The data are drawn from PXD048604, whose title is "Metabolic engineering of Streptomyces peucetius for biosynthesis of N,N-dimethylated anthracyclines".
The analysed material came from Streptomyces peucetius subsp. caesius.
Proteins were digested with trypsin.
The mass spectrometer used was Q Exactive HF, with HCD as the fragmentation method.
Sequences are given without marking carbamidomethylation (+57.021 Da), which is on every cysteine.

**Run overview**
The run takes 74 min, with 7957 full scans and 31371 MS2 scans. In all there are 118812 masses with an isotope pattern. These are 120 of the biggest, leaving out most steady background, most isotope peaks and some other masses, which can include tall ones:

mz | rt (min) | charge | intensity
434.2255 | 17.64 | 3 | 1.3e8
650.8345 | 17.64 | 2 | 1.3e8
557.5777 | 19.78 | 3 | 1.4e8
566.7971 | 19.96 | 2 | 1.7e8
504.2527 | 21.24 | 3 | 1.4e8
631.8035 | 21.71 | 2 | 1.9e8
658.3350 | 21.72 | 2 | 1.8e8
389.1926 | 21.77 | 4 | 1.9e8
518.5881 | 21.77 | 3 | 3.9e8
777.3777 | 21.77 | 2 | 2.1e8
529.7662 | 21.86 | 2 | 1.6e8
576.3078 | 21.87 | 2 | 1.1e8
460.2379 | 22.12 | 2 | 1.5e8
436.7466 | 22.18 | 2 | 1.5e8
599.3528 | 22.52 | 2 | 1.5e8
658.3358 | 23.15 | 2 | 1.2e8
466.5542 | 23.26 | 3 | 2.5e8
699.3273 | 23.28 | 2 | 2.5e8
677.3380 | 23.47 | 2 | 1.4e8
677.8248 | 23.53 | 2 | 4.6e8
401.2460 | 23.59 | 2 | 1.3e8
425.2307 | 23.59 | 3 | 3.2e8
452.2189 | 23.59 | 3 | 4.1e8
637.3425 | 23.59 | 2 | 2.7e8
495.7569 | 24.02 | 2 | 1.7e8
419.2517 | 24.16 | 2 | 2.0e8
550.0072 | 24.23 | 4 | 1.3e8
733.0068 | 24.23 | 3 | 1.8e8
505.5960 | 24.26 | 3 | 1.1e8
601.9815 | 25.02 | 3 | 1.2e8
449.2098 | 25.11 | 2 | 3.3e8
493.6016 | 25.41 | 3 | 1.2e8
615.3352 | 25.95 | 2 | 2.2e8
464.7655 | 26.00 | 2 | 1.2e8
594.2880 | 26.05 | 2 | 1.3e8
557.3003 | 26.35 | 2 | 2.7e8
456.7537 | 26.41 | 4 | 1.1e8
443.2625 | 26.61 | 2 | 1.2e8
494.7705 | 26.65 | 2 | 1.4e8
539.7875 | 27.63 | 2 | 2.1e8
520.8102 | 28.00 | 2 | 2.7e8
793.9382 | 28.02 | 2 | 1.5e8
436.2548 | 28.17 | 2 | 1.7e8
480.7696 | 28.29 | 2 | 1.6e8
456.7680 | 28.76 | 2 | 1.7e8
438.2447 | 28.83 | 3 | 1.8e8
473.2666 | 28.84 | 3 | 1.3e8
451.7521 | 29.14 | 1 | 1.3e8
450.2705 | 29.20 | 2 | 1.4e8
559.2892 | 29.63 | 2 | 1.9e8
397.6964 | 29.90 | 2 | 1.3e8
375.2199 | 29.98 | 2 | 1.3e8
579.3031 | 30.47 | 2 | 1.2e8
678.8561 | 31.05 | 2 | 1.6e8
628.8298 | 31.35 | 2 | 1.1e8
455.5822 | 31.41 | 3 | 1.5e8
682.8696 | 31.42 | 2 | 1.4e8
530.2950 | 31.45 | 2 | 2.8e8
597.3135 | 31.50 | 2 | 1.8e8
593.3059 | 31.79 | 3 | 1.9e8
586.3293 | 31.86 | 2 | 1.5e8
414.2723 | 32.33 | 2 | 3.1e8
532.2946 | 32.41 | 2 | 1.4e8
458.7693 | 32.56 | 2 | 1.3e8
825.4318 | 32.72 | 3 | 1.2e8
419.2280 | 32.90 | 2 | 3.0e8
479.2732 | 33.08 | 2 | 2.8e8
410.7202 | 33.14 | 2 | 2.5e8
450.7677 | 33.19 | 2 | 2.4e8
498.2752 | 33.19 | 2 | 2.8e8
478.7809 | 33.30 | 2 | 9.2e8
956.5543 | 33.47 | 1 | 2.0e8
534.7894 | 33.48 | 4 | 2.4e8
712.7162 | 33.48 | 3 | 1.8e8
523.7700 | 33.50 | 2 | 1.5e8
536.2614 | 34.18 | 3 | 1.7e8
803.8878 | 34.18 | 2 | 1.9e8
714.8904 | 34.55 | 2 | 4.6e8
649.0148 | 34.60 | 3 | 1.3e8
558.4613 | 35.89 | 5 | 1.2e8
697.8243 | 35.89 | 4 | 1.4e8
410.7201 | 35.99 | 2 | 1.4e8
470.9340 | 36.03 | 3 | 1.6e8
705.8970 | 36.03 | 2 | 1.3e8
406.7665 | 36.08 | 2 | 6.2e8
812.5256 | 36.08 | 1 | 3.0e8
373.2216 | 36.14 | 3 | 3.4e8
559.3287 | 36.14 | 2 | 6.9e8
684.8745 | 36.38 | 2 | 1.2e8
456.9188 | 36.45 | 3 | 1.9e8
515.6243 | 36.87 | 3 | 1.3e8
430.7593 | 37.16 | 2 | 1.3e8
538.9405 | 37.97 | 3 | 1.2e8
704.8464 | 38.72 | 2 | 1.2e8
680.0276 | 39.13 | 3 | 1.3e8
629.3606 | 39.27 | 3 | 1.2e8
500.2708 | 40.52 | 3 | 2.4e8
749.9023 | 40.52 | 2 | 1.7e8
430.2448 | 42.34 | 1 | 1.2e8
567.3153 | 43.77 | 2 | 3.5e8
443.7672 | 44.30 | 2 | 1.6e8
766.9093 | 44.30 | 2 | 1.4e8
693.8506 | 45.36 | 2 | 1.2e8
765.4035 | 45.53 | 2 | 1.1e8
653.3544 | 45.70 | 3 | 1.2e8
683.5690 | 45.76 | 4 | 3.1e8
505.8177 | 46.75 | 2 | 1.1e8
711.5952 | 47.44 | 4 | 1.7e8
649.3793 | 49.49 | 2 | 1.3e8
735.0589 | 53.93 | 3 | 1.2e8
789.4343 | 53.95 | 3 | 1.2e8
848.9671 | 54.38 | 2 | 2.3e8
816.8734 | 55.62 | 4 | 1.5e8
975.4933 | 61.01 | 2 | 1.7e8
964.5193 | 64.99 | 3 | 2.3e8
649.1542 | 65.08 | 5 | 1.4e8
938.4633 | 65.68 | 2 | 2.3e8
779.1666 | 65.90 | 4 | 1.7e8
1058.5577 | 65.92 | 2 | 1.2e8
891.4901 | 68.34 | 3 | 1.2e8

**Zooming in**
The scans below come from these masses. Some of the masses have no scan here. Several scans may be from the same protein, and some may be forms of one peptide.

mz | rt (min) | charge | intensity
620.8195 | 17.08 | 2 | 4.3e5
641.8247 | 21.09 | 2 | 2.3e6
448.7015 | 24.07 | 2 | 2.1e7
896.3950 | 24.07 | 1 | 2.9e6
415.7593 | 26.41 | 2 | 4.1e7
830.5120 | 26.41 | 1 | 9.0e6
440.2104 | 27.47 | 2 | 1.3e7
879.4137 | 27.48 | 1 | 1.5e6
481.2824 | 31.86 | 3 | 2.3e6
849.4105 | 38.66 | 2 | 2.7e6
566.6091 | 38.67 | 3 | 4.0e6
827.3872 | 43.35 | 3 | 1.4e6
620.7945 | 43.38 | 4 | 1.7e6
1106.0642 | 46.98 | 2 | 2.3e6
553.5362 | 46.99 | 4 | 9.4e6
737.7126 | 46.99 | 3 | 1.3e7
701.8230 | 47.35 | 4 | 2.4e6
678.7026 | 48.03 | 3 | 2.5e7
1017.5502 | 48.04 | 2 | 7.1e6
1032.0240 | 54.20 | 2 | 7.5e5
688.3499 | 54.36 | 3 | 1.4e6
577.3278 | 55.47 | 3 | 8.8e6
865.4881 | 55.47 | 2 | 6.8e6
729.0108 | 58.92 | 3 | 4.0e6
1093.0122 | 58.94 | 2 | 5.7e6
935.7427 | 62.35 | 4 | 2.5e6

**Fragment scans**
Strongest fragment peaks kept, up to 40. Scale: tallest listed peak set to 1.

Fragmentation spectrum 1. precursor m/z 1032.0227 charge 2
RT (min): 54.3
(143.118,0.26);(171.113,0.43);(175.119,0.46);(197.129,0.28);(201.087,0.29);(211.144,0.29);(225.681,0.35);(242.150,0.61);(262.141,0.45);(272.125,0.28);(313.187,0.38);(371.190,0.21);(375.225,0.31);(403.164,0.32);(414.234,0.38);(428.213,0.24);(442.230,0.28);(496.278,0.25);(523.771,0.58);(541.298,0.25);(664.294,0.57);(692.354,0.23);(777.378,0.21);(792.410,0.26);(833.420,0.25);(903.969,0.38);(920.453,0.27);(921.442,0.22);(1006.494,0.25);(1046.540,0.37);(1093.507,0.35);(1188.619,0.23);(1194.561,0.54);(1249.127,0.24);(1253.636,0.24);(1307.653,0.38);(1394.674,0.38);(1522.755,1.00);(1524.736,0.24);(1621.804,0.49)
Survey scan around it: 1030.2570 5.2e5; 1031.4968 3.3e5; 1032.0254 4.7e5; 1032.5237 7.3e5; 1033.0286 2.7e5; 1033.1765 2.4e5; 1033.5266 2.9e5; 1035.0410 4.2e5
Likeliest peptide: GLAAEVGASLTSGATICEIKD (almost certain, 99%)
Protein: biotin carboxylase (OGH68_23045, A0ABY6IAS3)
Ion assignments:
(143.118,0.26) [a2];(171.113,0.43) [b2];(175.119,0.46) [none];(197.129,0.28) [none];(201.087,0.29) [int. AE];(211.144,0.29) [none];(225.681,0.35) [none];(242.150,0.61) [b3];(262.141,0.45) [y2];(272.125,0.28) [int. AAE];(313.187,0.38) [b4];(371.190,0.21) [int. AAEV];(375.225,0.31) [y3];(403.164,0.32) [int. ICE];(414.234,0.38) [a5];(428.213,0.24) [none];(442.230,0.28) [b5];(496.278,0.25) [none];(523.771,0.58) [none];(541.298,0.25) [b6];(664.294,0.57) [y5];(692.354,0.23) [none];(777.378,0.21) [y6];(792.410,0.26) [none];(833.420,0.25) [none];(903.969,0.38) [none];(920.453,0.27) [none];(921.442,0.22) [none];(1006.494,0.25) [y9];(1046.540,0.37) [none];(1093.507,0.35) [y10];(1188.619,0.23) [none];(1194.561,0.54) [y11];(1249.127,0.24) [none];(1253.636,0.24) [none];(1307.653,0.38) [y12];(1394.674,0.38) [y13];(1522.755,1.00) [y15];(1524.736,0.24) [none];(1621.804,0.49) [y16]

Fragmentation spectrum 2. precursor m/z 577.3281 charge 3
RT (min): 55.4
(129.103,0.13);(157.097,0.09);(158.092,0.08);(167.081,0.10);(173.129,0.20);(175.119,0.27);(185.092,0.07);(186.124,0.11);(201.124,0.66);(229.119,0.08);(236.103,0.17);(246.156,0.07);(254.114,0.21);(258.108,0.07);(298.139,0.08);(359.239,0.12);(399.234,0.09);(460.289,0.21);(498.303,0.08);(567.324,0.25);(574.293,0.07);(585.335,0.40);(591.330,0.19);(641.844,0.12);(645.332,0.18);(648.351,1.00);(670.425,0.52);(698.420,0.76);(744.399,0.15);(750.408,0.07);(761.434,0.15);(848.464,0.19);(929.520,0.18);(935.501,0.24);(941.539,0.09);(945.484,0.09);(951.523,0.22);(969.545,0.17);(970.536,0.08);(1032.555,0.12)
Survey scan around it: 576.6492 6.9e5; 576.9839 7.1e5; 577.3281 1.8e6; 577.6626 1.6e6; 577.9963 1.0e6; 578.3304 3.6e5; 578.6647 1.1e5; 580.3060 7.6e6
Likeliest peptide: RLEVSLPSSLGMTLAR (almost certain, 99%)
Protein: biotin carboxylase (OGH68_23045, A0ABY6IAS3)
Ion assignments:
(129.103,0.13) [none];(157.097,0.09) [int. PS-CO];(158.092,0.08) [y1-NH3];(167.081,0.10) [int. PS-H2O];(173.129,0.20) [int. SL-CO];(175.119,0.27) [y1];(185.092,0.07) [int. PS];(186.124,0.11) [none];(201.124,0.66) [int. SL];(229.119,0.08) [int. EV];(236.103,0.17) [none];(246.156,0.07) [y2];(254.114,0.21) [none];(258.108,0.07) [none];(298.139,0.08) [none];(359.239,0.12) [y3];(399.234,0.09) [b3];(460.289,0.21) [y4];(498.303,0.08) [b4];(567.324,0.25) [b5-H2O];(574.293,0.07) [y5-NH3];(585.335,0.40) [b5];(591.330,0.19) [y5];(641.844,0.12) [none];(645.332,0.18) [none];(648.351,1.00) [y6];(670.425,0.52) [a6];(698.420,0.76) [b6];(744.399,0.15) [y7-NH3];(750.408,0.07) [none];(761.434,0.15) [y7];(848.464,0.19) [y8];(929.520,0.18) [none];(935.501,0.24) [y9];(941.539,0.09) [a9];(945.484,0.09) [none];(951.523,0.22) [b9-H2O];(969.545,0.17) [b9];(970.536,0.08) [none];(1032.555,0.12) [y10]

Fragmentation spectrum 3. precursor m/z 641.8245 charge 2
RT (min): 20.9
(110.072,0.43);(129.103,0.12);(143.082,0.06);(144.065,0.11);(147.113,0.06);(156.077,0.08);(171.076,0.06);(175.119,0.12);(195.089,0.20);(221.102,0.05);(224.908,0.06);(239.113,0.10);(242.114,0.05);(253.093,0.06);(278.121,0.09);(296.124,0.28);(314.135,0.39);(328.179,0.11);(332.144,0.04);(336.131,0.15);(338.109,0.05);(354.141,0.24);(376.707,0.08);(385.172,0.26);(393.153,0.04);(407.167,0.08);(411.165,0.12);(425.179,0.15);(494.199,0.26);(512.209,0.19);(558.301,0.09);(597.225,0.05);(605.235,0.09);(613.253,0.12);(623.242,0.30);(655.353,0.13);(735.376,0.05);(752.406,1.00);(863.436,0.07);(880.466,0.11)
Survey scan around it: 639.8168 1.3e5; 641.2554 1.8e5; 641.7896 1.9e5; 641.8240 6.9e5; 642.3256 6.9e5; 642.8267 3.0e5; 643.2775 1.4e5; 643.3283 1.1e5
Likeliest peptide: [+42.0106]-TSTAQPPPASGAR (almost certain, 99%)
Ion assignments:
(110.072,0.43) [none];(129.103,0.12) [none];(143.082,0.06) [none];(144.065,0.11) [b1];(147.113,0.06) [none];(156.077,0.08) [none];(171.076,0.06) [none];(175.119,0.12) [y1];(195.089,0.20) [none];(221.102,0.05) [none];(224.908,0.06) [none];(239.113,0.10) [none];(242.114,0.05) [none];(253.093,0.06) [none];(278.121,0.09) [none];(296.124,0.28) [none];(314.135,0.39) [b3-H2O];(328.179,0.11) [y7++];(332.144,0.04) [b3];(336.131,0.15) [none];(338.109,0.05) [none];(354.141,0.24) [none];(376.707,0.08) [y8++];(385.172,0.26) [b4-H2O];(393.153,0.04) [none];(407.167,0.08) [none];(411.165,0.12) [none];(425.179,0.15) [none];(494.199,0.26) [none];(512.209,0.19) [none];(558.301,0.09) [y6];(597.225,0.05) [none];(605.235,0.09) [none];(613.253,0.12) [none];(623.242,0.30) [none];(655.353,0.13) [y7];(735.376,0.05) [y8-NH3];(752.406,1.00) [y8];(863.436,0.07) [y9-NH3];(880.466,0.11) [y9]

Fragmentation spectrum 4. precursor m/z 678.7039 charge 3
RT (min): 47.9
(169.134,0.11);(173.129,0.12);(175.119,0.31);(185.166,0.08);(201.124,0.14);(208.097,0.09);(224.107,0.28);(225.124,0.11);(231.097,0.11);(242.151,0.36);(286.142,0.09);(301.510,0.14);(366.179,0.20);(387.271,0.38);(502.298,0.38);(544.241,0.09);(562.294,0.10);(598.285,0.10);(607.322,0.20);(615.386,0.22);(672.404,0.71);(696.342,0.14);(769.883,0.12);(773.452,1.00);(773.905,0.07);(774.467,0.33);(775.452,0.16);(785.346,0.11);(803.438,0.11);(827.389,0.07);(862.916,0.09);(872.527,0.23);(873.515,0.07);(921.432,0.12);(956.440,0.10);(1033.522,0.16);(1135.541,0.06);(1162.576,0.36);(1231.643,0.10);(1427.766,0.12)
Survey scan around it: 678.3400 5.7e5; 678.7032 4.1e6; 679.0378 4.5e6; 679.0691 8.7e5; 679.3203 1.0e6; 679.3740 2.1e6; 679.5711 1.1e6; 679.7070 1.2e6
Likeliest peptide: LQVEHPVTEEVTGIDLVR (almost certain, 99%)
Protein: biotin carboxylase (OGH68_23045, A0ABY6IAS3)
Ion assignments:
(169.134,0.11) [none];(173.129,0.12) [int. VT-CO];(175.119,0.31) [y1];(185.166,0.08) [none];(201.124,0.14) [int. VT];(208.097,0.09) [none];(224.107,0.28) [none];(225.124,0.11) [b2-NH3];(231.097,0.11) [int. TE];(242.151,0.36) [b2];(286.142,0.09) [int. GID];(301.510,0.14) [none];(366.179,0.20) [int. VEH];(387.271,0.38) [y3];(502.298,0.38) [y4];(544.241,0.09) [none];(562.294,0.10) [none];(598.285,0.10) [none];(607.322,0.20) [b5];(615.386,0.22) [y5];(672.404,0.71) [y6];(696.342,0.14) [none];(769.883,0.12) [none];(773.452,1.00) [y7];(773.905,0.07) [y14-H2O++];(774.467,0.33) [none];(775.452,0.16) [none];(785.346,0.11) [none];(803.438,0.11) [b7];(827.389,0.07) [none];(862.916,0.09) [none];(872.527,0.23) [y8];(873.515,0.07) [none];(921.432,0.12) [none];(956.440,0.10) [none];(1033.522,0.16) [b9];(1135.541,0.06) [none];(1162.576,0.36) [b10];(1231.643,0.10) [y11];(1427.766,0.12) [y13]

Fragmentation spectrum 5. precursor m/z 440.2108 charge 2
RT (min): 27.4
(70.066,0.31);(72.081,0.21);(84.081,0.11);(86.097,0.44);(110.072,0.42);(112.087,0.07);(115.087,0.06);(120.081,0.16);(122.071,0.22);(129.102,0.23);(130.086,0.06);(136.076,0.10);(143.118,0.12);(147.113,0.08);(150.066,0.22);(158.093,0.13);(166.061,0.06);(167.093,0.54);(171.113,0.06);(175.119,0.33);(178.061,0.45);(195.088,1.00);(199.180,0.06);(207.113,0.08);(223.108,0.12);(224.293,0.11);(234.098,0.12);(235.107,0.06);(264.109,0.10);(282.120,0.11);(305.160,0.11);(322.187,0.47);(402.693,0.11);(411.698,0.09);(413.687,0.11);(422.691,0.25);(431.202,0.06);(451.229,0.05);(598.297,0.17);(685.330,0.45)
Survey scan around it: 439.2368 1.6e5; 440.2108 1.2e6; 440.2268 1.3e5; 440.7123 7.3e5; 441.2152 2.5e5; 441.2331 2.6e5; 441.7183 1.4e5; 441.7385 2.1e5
Likeliest peptide: GHSFEFR (almost certain, 99%)
Protein: biotin carboxylase (OGH68_23045, A0ABY6IAS3)
Ion assignments:
(70.066,0.31) [none];(72.081,0.21) [none];(84.081,0.11) [none];(86.097,0.44) [none];(110.072,0.42) [imm H];(112.087,0.07) [imm R-NH3];(115.087,0.06) [none];(120.081,0.16) [imm F];(122.071,0.22) [none];(129.102,0.23) [none];(130.086,0.06) [none];(136.076,0.10) [none];(143.118,0.12) [none];(147.113,0.08) [none];(150.066,0.22) [none];(158.093,0.13) [y1-NH3];(166.061,0.06) [none];(167.093,0.54) [a2];(171.113,0.06) [none];(175.119,0.33) [y1];(178.061,0.45) [none];(195.088,1.00) [b2];(199.180,0.06) [none];(207.113,0.08) [int. SF-CO];(223.108,0.12) [none];(224.293,0.11) [none];(234.098,0.12) [none];(235.107,0.06) [int. SF];(264.109,0.10) [b3-H2O];(282.120,0.11) [b3];(305.160,0.11) [y2-NH3];(322.187,0.47) [y2];(402.693,0.11) [y6-H2O++];(411.698,0.09) [y6++];(413.687,0.11) [none];(422.691,0.25) [none];(431.202,0.06) [precursor-H2O++];(451.229,0.05) [y3];(598.297,0.17) [y4];(685.330,0.45) [y5]

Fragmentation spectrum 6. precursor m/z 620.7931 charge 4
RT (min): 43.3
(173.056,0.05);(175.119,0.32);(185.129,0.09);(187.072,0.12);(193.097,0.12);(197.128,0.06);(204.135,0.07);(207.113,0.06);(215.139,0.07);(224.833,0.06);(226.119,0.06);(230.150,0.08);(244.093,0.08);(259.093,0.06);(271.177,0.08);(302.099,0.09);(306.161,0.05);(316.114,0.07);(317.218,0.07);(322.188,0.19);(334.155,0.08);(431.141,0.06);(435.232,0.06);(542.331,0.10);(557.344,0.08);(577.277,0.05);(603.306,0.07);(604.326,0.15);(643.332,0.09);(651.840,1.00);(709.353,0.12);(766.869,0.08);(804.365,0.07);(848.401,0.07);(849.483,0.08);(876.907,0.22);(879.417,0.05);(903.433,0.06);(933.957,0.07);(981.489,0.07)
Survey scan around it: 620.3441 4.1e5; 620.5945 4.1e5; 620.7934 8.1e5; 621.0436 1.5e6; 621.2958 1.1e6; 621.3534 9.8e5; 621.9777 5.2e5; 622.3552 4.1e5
Likeliest peptide: IADGEELGYDDPAVRGHSFEFR (almost certain, 99%)
Protein: biotin carboxylase (OGH68_23045, A0ABY6IAS3)
Ion assignments:
(173.056,0.05) [int. DG];(175.119,0.32) [y1];(185.129,0.09) [b2];(187.072,0.12) [int. AD];(193.097,0.12) [none];(197.128,0.06) [none];(204.135,0.07) [none];(207.113,0.06) [none];(215.139,0.07) [none];(224.833,0.06) [none];(226.119,0.06) [y3++];(230.150,0.08) [none];(244.093,0.08) [int. ADG];(259.093,0.06) [int. EE];(271.177,0.08) [none];(302.099,0.09) [int. DGE];(306.161,0.05) [none];(316.114,0.07) [int. GEE];(317.218,0.07) [none];(322.188,0.19) [y2];(334.155,0.08) [none];(431.141,0.06) [int. DGEE];(435.232,0.06) [none];(542.331,0.10) [none];(557.344,0.08) [none];(577.277,0.05) [none];(603.306,0.07) [none];(604.326,0.15) [none];(643.332,0.09) [y11-NH3++];(651.840,1.00) [y11++];(709.353,0.12) [y12++];(766.869,0.08) [y13++];(804.365,0.07) [none];(848.401,0.07) [y14++];(849.483,0.08) [none];(876.907,0.22) [y15++];(879.417,0.05) [y7];(903.433,0.06) [none];(933.957,0.07) [none];(981.489,0.07) [none]

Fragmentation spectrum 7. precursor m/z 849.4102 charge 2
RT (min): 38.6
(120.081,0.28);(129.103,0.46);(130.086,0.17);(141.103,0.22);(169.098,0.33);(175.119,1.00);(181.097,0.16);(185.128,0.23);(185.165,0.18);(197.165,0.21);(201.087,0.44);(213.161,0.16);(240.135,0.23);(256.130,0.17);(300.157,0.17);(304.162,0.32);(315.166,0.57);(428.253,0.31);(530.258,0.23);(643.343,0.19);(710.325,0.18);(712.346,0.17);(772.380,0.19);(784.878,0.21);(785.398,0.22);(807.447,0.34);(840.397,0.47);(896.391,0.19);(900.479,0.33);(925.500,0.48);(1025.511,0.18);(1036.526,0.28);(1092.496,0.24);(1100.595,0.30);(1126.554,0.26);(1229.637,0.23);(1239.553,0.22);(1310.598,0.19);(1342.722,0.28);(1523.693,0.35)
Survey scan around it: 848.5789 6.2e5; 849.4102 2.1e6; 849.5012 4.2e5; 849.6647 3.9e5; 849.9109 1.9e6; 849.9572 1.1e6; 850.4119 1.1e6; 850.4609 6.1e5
Likeliest peptide: EAVAAFGRGECFVER (almost certain, 99%)
Protein: biotin carboxylase (OGH68_23045, A0ABY6IAS3)
Ion assignments:
(120.081,0.28) [imm F];(129.103,0.46) [none];(130.086,0.17) [none];(141.103,0.22) [none];(169.098,0.33) [none];(175.119,1.00) [y1];(181.097,0.16) [none];(185.128,0.23) [none];(185.165,0.18) [none];(197.165,0.21) [none];(201.087,0.44) [b2];(213.161,0.16) [none];(240.135,0.23) [none];(256.130,0.17) [none];(300.157,0.17) [b3];(304.162,0.32) [y2];(315.166,0.57) [none];(428.253,0.31) [none];(530.258,0.23) [none];(643.343,0.19) [none];(710.325,0.18) [y5];(712.346,0.17) [none];(772.380,0.19) [none];(784.878,0.21) [y14++];(785.398,0.22) [b8-NH3];(807.447,0.34) [none];(840.397,0.47) [precursor-H2O++];(896.391,0.19) [y7];(900.479,0.33) [none];(925.500,0.48) [none];(1025.511,0.18) [none];(1036.526,0.28) [none];(1092.496,0.24) [y9-NH3];(1100.595,0.30) [none];(1126.554,0.26) [none];(1229.637,0.23) [none];(1239.553,0.22) [y10-NH3];(1310.598,0.19) [y11-NH3];(1342.722,0.28) [none];(1523.693,0.35) [b14]

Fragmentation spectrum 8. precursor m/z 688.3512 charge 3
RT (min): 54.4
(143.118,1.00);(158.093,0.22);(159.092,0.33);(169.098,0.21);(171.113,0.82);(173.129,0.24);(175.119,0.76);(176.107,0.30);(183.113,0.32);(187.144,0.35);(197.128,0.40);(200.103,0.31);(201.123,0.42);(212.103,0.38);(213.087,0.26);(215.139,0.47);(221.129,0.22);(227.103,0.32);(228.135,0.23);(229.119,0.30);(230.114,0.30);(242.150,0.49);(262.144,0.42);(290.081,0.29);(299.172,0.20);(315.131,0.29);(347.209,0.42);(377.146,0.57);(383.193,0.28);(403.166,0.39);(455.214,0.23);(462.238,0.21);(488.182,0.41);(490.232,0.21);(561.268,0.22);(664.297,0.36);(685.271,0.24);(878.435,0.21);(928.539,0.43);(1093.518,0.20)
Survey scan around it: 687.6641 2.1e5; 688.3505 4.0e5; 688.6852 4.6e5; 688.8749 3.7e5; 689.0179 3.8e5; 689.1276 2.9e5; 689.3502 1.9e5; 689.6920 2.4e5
Same neutral mass as scan 1, in a different charge state and at about the same time. Shared peaks include scan 1's b2, b3, y2, y5 and y10.
Likeliest peptide: GLAAEVGASLTSGATICEIKD (highly likely, 90%)
Protein: biotin carboxylase (OGH68_23045, A0ABY6IAS3)
Ion assignments:
(143.118,1.00) [a2];(158.093,0.22) [none];(159.092,0.33) [none];(169.098,0.21) [none];(171.113,0.82) [b2];(173.129,0.24) [none];(175.119,0.76) [none];(176.107,0.30) [none];(183.113,0.32) [none];(187.144,0.35) [none];(197.128,0.40) [none];(200.103,0.31) [none];(201.123,0.42) [none];(212.103,0.38) [int. GAT-H2O];(213.087,0.26) [none];(215.139,0.47) [none];(221.129,0.22) [none];(227.103,0.32) [none];(228.135,0.23) [int. VGA];(229.119,0.30) [none];(230.114,0.30) [int. GAT];(242.150,0.49) [b3];(262.144,0.42) [y2];(290.081,0.29) [none];(299.172,0.20) [none];(315.131,0.29) [none];(347.209,0.42) [none];(377.146,0.57) [none];(383.193,0.28) [none];(403.166,0.39) [int. ICE];(455.214,0.23) [none];(462.238,0.21) [none];(488.182,0.41) [none];(490.232,0.21) [none];(561.268,0.22) [none];(664.297,0.36) [y5];(685.271,0.24) [none];(878.435,0.21) [y7];(928.539,0.43) [none];(1093.518,0.20) [y10]

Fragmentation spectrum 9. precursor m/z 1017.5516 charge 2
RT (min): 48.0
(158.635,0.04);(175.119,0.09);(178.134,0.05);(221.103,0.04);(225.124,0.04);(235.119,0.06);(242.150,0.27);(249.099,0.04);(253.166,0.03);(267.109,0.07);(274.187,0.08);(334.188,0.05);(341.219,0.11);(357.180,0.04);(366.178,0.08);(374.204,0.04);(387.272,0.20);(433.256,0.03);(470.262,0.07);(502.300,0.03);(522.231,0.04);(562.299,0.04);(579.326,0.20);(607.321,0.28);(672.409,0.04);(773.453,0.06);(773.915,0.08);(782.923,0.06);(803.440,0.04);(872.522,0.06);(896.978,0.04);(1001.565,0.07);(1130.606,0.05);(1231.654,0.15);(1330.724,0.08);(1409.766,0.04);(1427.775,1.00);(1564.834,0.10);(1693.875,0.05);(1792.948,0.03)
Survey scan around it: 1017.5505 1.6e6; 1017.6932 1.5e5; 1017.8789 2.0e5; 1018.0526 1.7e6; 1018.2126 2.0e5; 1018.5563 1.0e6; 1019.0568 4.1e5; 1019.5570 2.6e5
Same neutral mass as scan 4, at another charge and at about the same time. The peaks in common include that scan's y1, y3, y4, y6, y7, y8, y11 and y13.
Likeliest peptide: LQVEHPVTEEVTGIDLVR (almost certain, 99%)
Protein: biotin carboxylase (OGH68_23045, A0ABY6IAS3)
Ion assignments:
(158.635,0.04) [none];(175.119,0.09) [y1];(178.134,0.05) [none];(221.103,0.04) [none];(225.124,0.04) [b2-NH3];(235.119,0.06) [int. HP];(242.150,0.27) [b2];(249.099,0.04) [int. EH-H2O];(253.166,0.03) [none];(267.109,0.07) [int. EH];(274.187,0.08) [y2];(334.188,0.05) [int. HPV];(341.219,0.11) [b3];(357.180,0.04) [int. QVE];(366.178,0.08) [int. VEH];(374.204,0.04) [none];(387.272,0.20) [y3];(433.256,0.03) [none];(470.262,0.07) [b4];(502.300,0.03) [y4];(522.231,0.04) [none];(562.299,0.04) [none];(579.326,0.20) [a5];(607.321,0.28) [b5];(672.409,0.04) [y6];(773.453,0.06) [y7];(773.915,0.08) [y14-H2O++];(782.923,0.06) [y14++];(803.440,0.04) [b7];(872.522,0.06) [y8];(896.978,0.04) [y16++];(1001.565,0.07) [y9];(1130.606,0.05) [y10];(1231.654,0.15) [y11];(1330.724,0.08) [y12];(1409.766,0.04) [y13-H2O];(1427.775,1.00) [y13];(1564.834,0.10) [y14];(1693.875,0.05) [y15];(1792.948,0.03) [y16]

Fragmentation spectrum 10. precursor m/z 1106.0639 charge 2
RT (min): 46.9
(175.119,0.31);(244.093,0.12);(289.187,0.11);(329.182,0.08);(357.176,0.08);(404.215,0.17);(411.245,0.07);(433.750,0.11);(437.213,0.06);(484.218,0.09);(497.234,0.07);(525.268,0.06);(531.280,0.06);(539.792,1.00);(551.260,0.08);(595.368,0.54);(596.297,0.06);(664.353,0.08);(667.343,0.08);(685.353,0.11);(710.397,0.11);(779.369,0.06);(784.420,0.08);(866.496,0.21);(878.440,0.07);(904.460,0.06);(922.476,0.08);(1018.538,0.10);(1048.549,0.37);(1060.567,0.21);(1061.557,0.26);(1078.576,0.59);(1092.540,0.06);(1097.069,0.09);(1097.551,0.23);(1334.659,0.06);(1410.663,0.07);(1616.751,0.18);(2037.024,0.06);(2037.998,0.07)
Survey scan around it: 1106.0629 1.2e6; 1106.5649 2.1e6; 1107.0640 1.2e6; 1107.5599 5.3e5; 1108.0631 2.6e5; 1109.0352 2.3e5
Likeliest peptide: DAGIASVAVYADPDRDALHVR (almost certain, 99%)
Protein: biotin carboxylase (OGH68_23045, A0ABY6IAS3)
Ion assignments:
(175.119,0.31) [y1];(244.093,0.12) [b3];(289.187,0.11) [none];(329.182,0.08) [a4];(357.176,0.08) [b4];(404.215,0.17) [none];(411.245,0.07) [y3];(433.750,0.11) [none];(437.213,0.06) [int. DALH];(484.218,0.09) [int. DPDR];(497.234,0.07) [b6-H2O];(525.268,0.06) [none];(531.280,0.06) [none];(539.792,1.00) [none];(551.260,0.08) [none];(595.368,0.54) [y5];(596.297,0.06) [none];(664.353,0.08) [none];(667.343,0.08) [b8-H2O];(685.353,0.11) [b8];(710.397,0.11) [y6];(779.369,0.06) [none];(784.420,0.08) [b9];(866.496,0.21) [y7];(878.440,0.07) [none];(904.460,0.06) [none];(922.476,0.08) [none];(1018.538,0.10) [none];(1048.549,0.37) [y20++];(1060.567,0.21) [y9-H2O];(1061.557,0.26) [y9-NH3];(1078.576,0.59) [y9];(1092.540,0.06) [none];(1097.069,0.09) [none];(1097.551,0.23) [precursor-NH3++];(1334.659,0.06) [none];(1410.663,0.07) [none];(1616.751,0.18) [b16];(2037.024,0.06) [b20];(2037.998,0.07) [none]

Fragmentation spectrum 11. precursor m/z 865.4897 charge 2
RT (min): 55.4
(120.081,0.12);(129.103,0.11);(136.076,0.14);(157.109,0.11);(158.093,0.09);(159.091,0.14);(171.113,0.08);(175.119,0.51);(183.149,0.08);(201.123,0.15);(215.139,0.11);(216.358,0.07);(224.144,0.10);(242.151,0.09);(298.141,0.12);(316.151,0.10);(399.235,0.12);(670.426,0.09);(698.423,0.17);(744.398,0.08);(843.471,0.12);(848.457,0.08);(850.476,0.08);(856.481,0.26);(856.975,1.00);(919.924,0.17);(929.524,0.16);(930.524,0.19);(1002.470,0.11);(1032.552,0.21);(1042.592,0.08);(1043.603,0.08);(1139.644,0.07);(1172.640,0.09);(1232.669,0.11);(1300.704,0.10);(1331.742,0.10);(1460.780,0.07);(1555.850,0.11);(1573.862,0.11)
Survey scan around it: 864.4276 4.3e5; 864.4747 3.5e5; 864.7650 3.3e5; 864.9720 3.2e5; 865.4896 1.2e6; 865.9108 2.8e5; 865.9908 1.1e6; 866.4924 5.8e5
The same neutral mass as scan 2, at another charge and at about the same time. The peaks in common include scan 2's b3, b6, y1 and y10.
Likeliest peptide: RLEVSLPSSLGMTLAR (almost certain, 99%)
Protein: biotin carboxylase (OGH68_23045, A0ABY6IAS3)
Ion assignments:
(120.081,0.12) [none];(129.103,0.11) [none];(136.076,0.14) [none];(157.109,0.11) [y1-H2O];(158.093,0.09) [y1-NH3];(159.091,0.14) [none];(171.113,0.08) [int. LG];(175.119,0.51) [y1];(183.149,0.08) [none];(201.123,0.15) [int. SL];(215.139,0.11) [int. TL];(216.358,0.07) [none];(224.144,0.10) [none];(242.151,0.09) [none];(298.141,0.12) [int. EVS-H2O];(316.151,0.10) [int. EVS];(399.235,0.12) [b3];(670.426,0.09) [a6];(698.423,0.17) [b6];(744.398,0.08) [none];(843.471,0.12) [none];(848.457,0.08) [none];(850.476,0.08) [none];(856.481,0.26) [precursor-H2O++];(856.975,1.00) [precursor-NH3++];(919.924,0.17) [none];(929.524,0.16) [none];(930.524,0.19) [none];(1002.470,0.11) [none];(1032.552,0.21) [y10];(1042.592,0.08) [none];(1043.603,0.08) [none];(1139.644,0.07) [b11];(1172.640,0.09) [none];(1232.669,0.11) [y12];(1300.704,0.10) [none];(1331.742,0.10) [y13];(1460.780,0.07) [y14];(1555.850,0.11) [b15];(1573.862,0.11) [y15]

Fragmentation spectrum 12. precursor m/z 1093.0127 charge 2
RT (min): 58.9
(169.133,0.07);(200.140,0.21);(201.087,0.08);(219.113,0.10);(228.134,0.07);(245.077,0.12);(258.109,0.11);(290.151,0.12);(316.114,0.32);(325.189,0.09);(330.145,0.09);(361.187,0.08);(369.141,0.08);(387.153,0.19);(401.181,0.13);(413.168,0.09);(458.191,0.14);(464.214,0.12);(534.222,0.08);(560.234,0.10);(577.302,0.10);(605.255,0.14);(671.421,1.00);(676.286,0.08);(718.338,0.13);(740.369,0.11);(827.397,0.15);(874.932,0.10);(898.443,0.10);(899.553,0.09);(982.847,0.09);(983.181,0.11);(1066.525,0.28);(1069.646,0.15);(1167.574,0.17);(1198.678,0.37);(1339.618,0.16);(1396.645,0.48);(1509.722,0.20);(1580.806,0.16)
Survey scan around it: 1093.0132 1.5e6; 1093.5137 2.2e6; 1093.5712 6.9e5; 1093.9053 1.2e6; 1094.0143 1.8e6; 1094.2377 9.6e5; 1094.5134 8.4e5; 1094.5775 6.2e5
Likeliest peptide: AADEAFALGGDTPAASYLDMAK (almost certain, 99%)
Protein: biotin carboxylase (OGH68_23045, A0ABY6IAS3)
Ion assignments:
(169.133,0.07) [none];(200.140,0.21) [y2-H2O];(201.087,0.08) [none];(219.113,0.10) [none];(228.134,0.07) [int. LGG];(245.077,0.12) [none];(258.109,0.11) [b3];(290.151,0.12) [int. AFA];(316.114,0.32) [int. ADE];(325.189,0.09) [none];(330.145,0.09) [none];(361.187,0.08) [none];(369.141,0.08) [b4-H2O];(387.153,0.19) [b4];(401.181,0.13) [none];(413.168,0.09) [none];(458.191,0.14) [b5];(464.214,0.12) [y4];(534.222,0.08) [none];(560.234,0.10) [none];(577.302,0.10) [y5];(605.255,0.14) [b6];(671.421,1.00) [none];(676.286,0.08) [b7];(718.338,0.13) [none];(740.369,0.11) [y6];(827.397,0.15) [y7];(874.932,0.10) [none];(898.443,0.10) [y8];(899.553,0.09) [none];(982.847,0.09) [none];(983.181,0.11) [none];(1066.525,0.28) [y10];(1069.646,0.15) [none];(1167.574,0.17) [y11];(1198.678,0.37) [none];(1339.618,0.16) [y13];(1396.645,0.48) [y14];(1509.722,0.20) [y15];(1580.806,0.16) [none]

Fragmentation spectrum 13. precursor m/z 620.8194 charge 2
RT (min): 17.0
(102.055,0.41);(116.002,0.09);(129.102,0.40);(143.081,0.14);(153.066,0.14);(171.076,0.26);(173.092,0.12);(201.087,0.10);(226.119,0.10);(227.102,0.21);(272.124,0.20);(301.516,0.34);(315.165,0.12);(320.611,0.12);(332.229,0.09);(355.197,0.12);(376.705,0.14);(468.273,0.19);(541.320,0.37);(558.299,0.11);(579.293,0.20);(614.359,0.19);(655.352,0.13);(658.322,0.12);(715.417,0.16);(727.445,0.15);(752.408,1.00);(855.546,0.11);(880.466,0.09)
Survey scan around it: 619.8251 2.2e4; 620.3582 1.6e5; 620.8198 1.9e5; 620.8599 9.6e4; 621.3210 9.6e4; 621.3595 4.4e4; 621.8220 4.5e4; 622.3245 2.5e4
Compared with scan 3, this peptide measures about 42.01 Da lighter. Recurring here: scan 3's y6, y7, y8, y8++ and y9.
Likeliest peptide: TSTAQPPPASGAR (highly likely, 90%)
Ion assignments:
(102.055,0.41) [none];(116.002,0.09) [none];(129.102,0.40) [none];(143.081,0.14) [none];(153.066,0.14) [none];(171.076,0.26) [b2-H2O];(173.092,0.12) [none];(201.087,0.10) [none];(226.119,0.10) [none];(227.102,0.21) [none];(272.124,0.20) [b3-H2O];(301.516,0.34) [none];(315.165,0.12) [none];(320.611,0.12) [none];(332.229,0.09) [none];(355.197,0.12) [none];(376.705,0.14) [y8++];(468.273,0.19) [none];(541.320,0.37) [none];(558.299,0.11) [y6];(579.293,0.20) [none];(614.359,0.19) [none];(655.352,0.13) [y7];(658.322,0.12) [none];(715.417,0.16) [none];(727.445,0.15) [none];(752.408,1.00) [y8];(855.546,0.11) [none];(880.466,0.09) [y9]
Looks chimeric with: SAPEKIPNAGKK, charge 2, m/z 620.36; its peaks: 332.229 is y3, 614.359 is y6, 727.445 is y7, 855.546 is y8

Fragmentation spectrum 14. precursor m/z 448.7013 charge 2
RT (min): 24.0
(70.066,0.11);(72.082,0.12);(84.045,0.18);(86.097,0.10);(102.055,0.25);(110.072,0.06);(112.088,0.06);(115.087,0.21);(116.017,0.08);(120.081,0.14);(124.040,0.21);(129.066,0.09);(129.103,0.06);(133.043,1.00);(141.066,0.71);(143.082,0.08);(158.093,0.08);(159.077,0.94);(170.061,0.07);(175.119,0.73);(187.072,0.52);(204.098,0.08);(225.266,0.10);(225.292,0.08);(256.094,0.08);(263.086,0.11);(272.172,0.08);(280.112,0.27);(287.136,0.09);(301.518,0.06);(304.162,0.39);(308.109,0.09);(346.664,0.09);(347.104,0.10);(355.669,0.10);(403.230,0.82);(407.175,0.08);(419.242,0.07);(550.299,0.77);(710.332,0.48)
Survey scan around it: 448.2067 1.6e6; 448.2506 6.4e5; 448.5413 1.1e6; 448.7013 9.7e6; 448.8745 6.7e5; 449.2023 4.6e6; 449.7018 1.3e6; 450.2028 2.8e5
Relative to scan 7, the neutral mass is about 801.42 Da lighter. Shared peaks include that scan's y1, y2 and y5.
Likeliest peptide: GECFVER (almost certain, 99%)
Protein: biotin carboxylase (OGH68_23045, A0ABY6IAS3)
Ion assignments:
(70.066,0.11) [none];(72.082,0.12) [imm V];(84.045,0.18) [imm E-H2O];(86.097,0.10) [none];(102.055,0.25) [imm E];(110.072,0.06) [none];(112.088,0.06) [imm R-NH3];(115.087,0.21) [none];(116.017,0.08) [none];(120.081,0.14) [imm F];(124.040,0.21) [none];(129.066,0.09) [none];(129.103,0.06) [none];(133.043,1.00) [imm C(cam)];(141.066,0.71) [none];(143.082,0.08) [none];(158.093,0.08) [y1-NH3];(159.077,0.94) [a2];(170.061,0.07) [none];(175.119,0.73) [y1];(187.072,0.52) [b2];(204.098,0.08) [none];(225.266,0.10) [none];(225.292,0.08) [none];(256.094,0.08) [none];(263.086,0.11) [none];(272.172,0.08) [none];(280.112,0.27) [int. CF-CO];(287.136,0.09) [y2-NH3];(301.518,0.06) [none];(304.162,0.39) [y2];(308.109,0.09) [int. CF];(346.664,0.09) [y5-H2O++];(347.104,0.10) [b3];(355.669,0.10) [y5++];(403.230,0.82) [y3];(407.175,0.08) [int. CFV];(419.242,0.07) [none];(550.299,0.77) [y4];(710.332,0.48) [y5]

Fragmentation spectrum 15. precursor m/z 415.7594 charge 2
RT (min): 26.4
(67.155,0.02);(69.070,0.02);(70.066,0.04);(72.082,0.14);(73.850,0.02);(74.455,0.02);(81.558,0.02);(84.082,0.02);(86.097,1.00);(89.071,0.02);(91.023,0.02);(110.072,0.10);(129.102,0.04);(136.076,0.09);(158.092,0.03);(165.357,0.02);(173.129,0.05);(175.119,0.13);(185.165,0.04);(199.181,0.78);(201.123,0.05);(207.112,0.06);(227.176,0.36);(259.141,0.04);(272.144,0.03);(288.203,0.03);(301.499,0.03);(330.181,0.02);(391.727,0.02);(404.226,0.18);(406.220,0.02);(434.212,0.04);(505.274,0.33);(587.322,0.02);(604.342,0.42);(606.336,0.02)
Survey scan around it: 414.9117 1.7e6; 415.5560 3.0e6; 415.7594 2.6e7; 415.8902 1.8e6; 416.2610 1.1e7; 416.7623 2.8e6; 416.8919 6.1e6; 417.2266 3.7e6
Likeliest peptide: LIVTGATR (highly likely, 95%)
Protein: biotin carboxylase (OGH68_23045, A0ABY6IAS3)
Ion assignments:
(67.155,0.02) [none];(69.070,0.02) [none];(70.066,0.04) [none];(72.082,0.14) [imm V];(73.850,0.02) [none];(74.455,0.02) [none];(81.558,0.02) [none];(84.082,0.02) [none];(86.097,1.00) [imm L/I];(89.071,0.02) [none];(91.023,0.02) [none];(110.072,0.10) [none];(129.102,0.04) [none];(136.076,0.09) [none];(158.092,0.03) [y1-NH3];(165.357,0.02) [none];(173.129,0.05) [int. VT-CO];(175.119,0.13) [y1];(185.165,0.04) [none];(199.181,0.78) [a2];(201.123,0.05) [int. VT];(207.112,0.06) [none];(227.176,0.36) [b2];(259.141,0.04) [y2-NH3];(272.144,0.03) [none];(288.203,0.03) [none];(301.499,0.03) [none];(330.181,0.02) [y3-NH3];(391.727,0.02) [none];(404.226,0.18) [y4];(406.220,0.02) [none];(434.212,0.04) [none];(505.274,0.33) [y5];(587.322,0.02) [none];(604.342,0.42) [y6];(606.336,0.02) [none]

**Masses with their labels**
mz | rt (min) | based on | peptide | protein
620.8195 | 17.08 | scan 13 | TSTAQPPPASGAR | -
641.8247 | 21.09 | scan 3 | [+42.0106]-TSTAQPPPASGAR | -
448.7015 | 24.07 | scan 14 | GECFVER | biotin carboxylase (A0ABY6IAS3)
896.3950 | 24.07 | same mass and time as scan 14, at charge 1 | GECFVER | biotin carboxylase (A0ABY6IAS3)
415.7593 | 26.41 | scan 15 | LIVTGATR | biotin carboxylase (A0ABY6IAS3)
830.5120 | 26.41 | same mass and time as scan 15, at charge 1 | LIVTGATR | biotin carboxylase (A0ABY6IAS3)
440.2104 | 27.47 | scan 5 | GHSFEFR | biotin carboxylase (A0ABY6IAS3)
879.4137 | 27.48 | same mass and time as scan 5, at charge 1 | GHSFEFR | biotin carboxylase (A0ABY6IAS3)
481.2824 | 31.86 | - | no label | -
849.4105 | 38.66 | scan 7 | EAVAAFGRGECFVER | biotin carboxylase (A0ABY6IAS3)
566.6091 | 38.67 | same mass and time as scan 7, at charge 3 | EAVAAFGRGECFVER | biotin carboxylase (A0ABY6IAS3)
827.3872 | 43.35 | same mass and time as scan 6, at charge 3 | IADGEELGYDDPAVRGHSFEFR | biotin carboxylase (A0ABY6IAS3)
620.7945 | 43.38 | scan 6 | IADGEELGYDDPAVRGHSFEFR | biotin carboxylase (A0ABY6IAS3)
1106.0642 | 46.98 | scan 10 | DAGIASVAVYADPDRDALHVR | biotin carboxylase (A0ABY6IAS3)
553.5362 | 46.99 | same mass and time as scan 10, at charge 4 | DAGIASVAVYADPDRDALHVR | biotin carboxylase (A0ABY6IAS3)
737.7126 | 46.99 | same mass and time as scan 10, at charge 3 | DAGIASVAVYADPDRDALHVR | biotin carboxylase (A0ABY6IAS3)
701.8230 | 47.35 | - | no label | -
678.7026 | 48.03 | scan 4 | LQVEHPVTEEVTGIDLVR | biotin carboxylase (A0ABY6IAS3)
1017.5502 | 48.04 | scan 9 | LQVEHPVTEEVTGIDLVR | biotin carboxylase (A0ABY6IAS3)
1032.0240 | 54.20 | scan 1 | GLAAEVGASLTSGATICEIKD | biotin carboxylase (A0ABY6IAS3)
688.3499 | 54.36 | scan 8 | GLAAEVGASLTSGATICEIKD | biotin carboxylase (A0ABY6IAS3)
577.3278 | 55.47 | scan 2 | RLEVSLPSSLGMTLAR | biotin carboxylase (A0ABY6IAS3)
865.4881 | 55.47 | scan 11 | RLEVSLPSSLGMTLAR | biotin carboxylase (A0ABY6IAS3)
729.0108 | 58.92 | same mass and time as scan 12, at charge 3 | AADEAFALGGDTPAASYLDMAK | biotin carboxylase (A0ABY6IAS3)
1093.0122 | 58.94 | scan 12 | AADEAFALGGDTPAASYLDMAK | biotin carboxylase (A0ABY6IAS3)
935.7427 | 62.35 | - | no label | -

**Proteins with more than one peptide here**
- Scans 1, 2, 4, 5, 6, 7, 8, 9, 10, 11, 12, 14 and 15: 10 peptides of biotin carboxylase (OGH68_23045, A0ABY6IAS3). These scans cover residues 22-64, 186-200, 292-309, 314-335, 386-393, 475-490 and 563-583 of its 583 residues.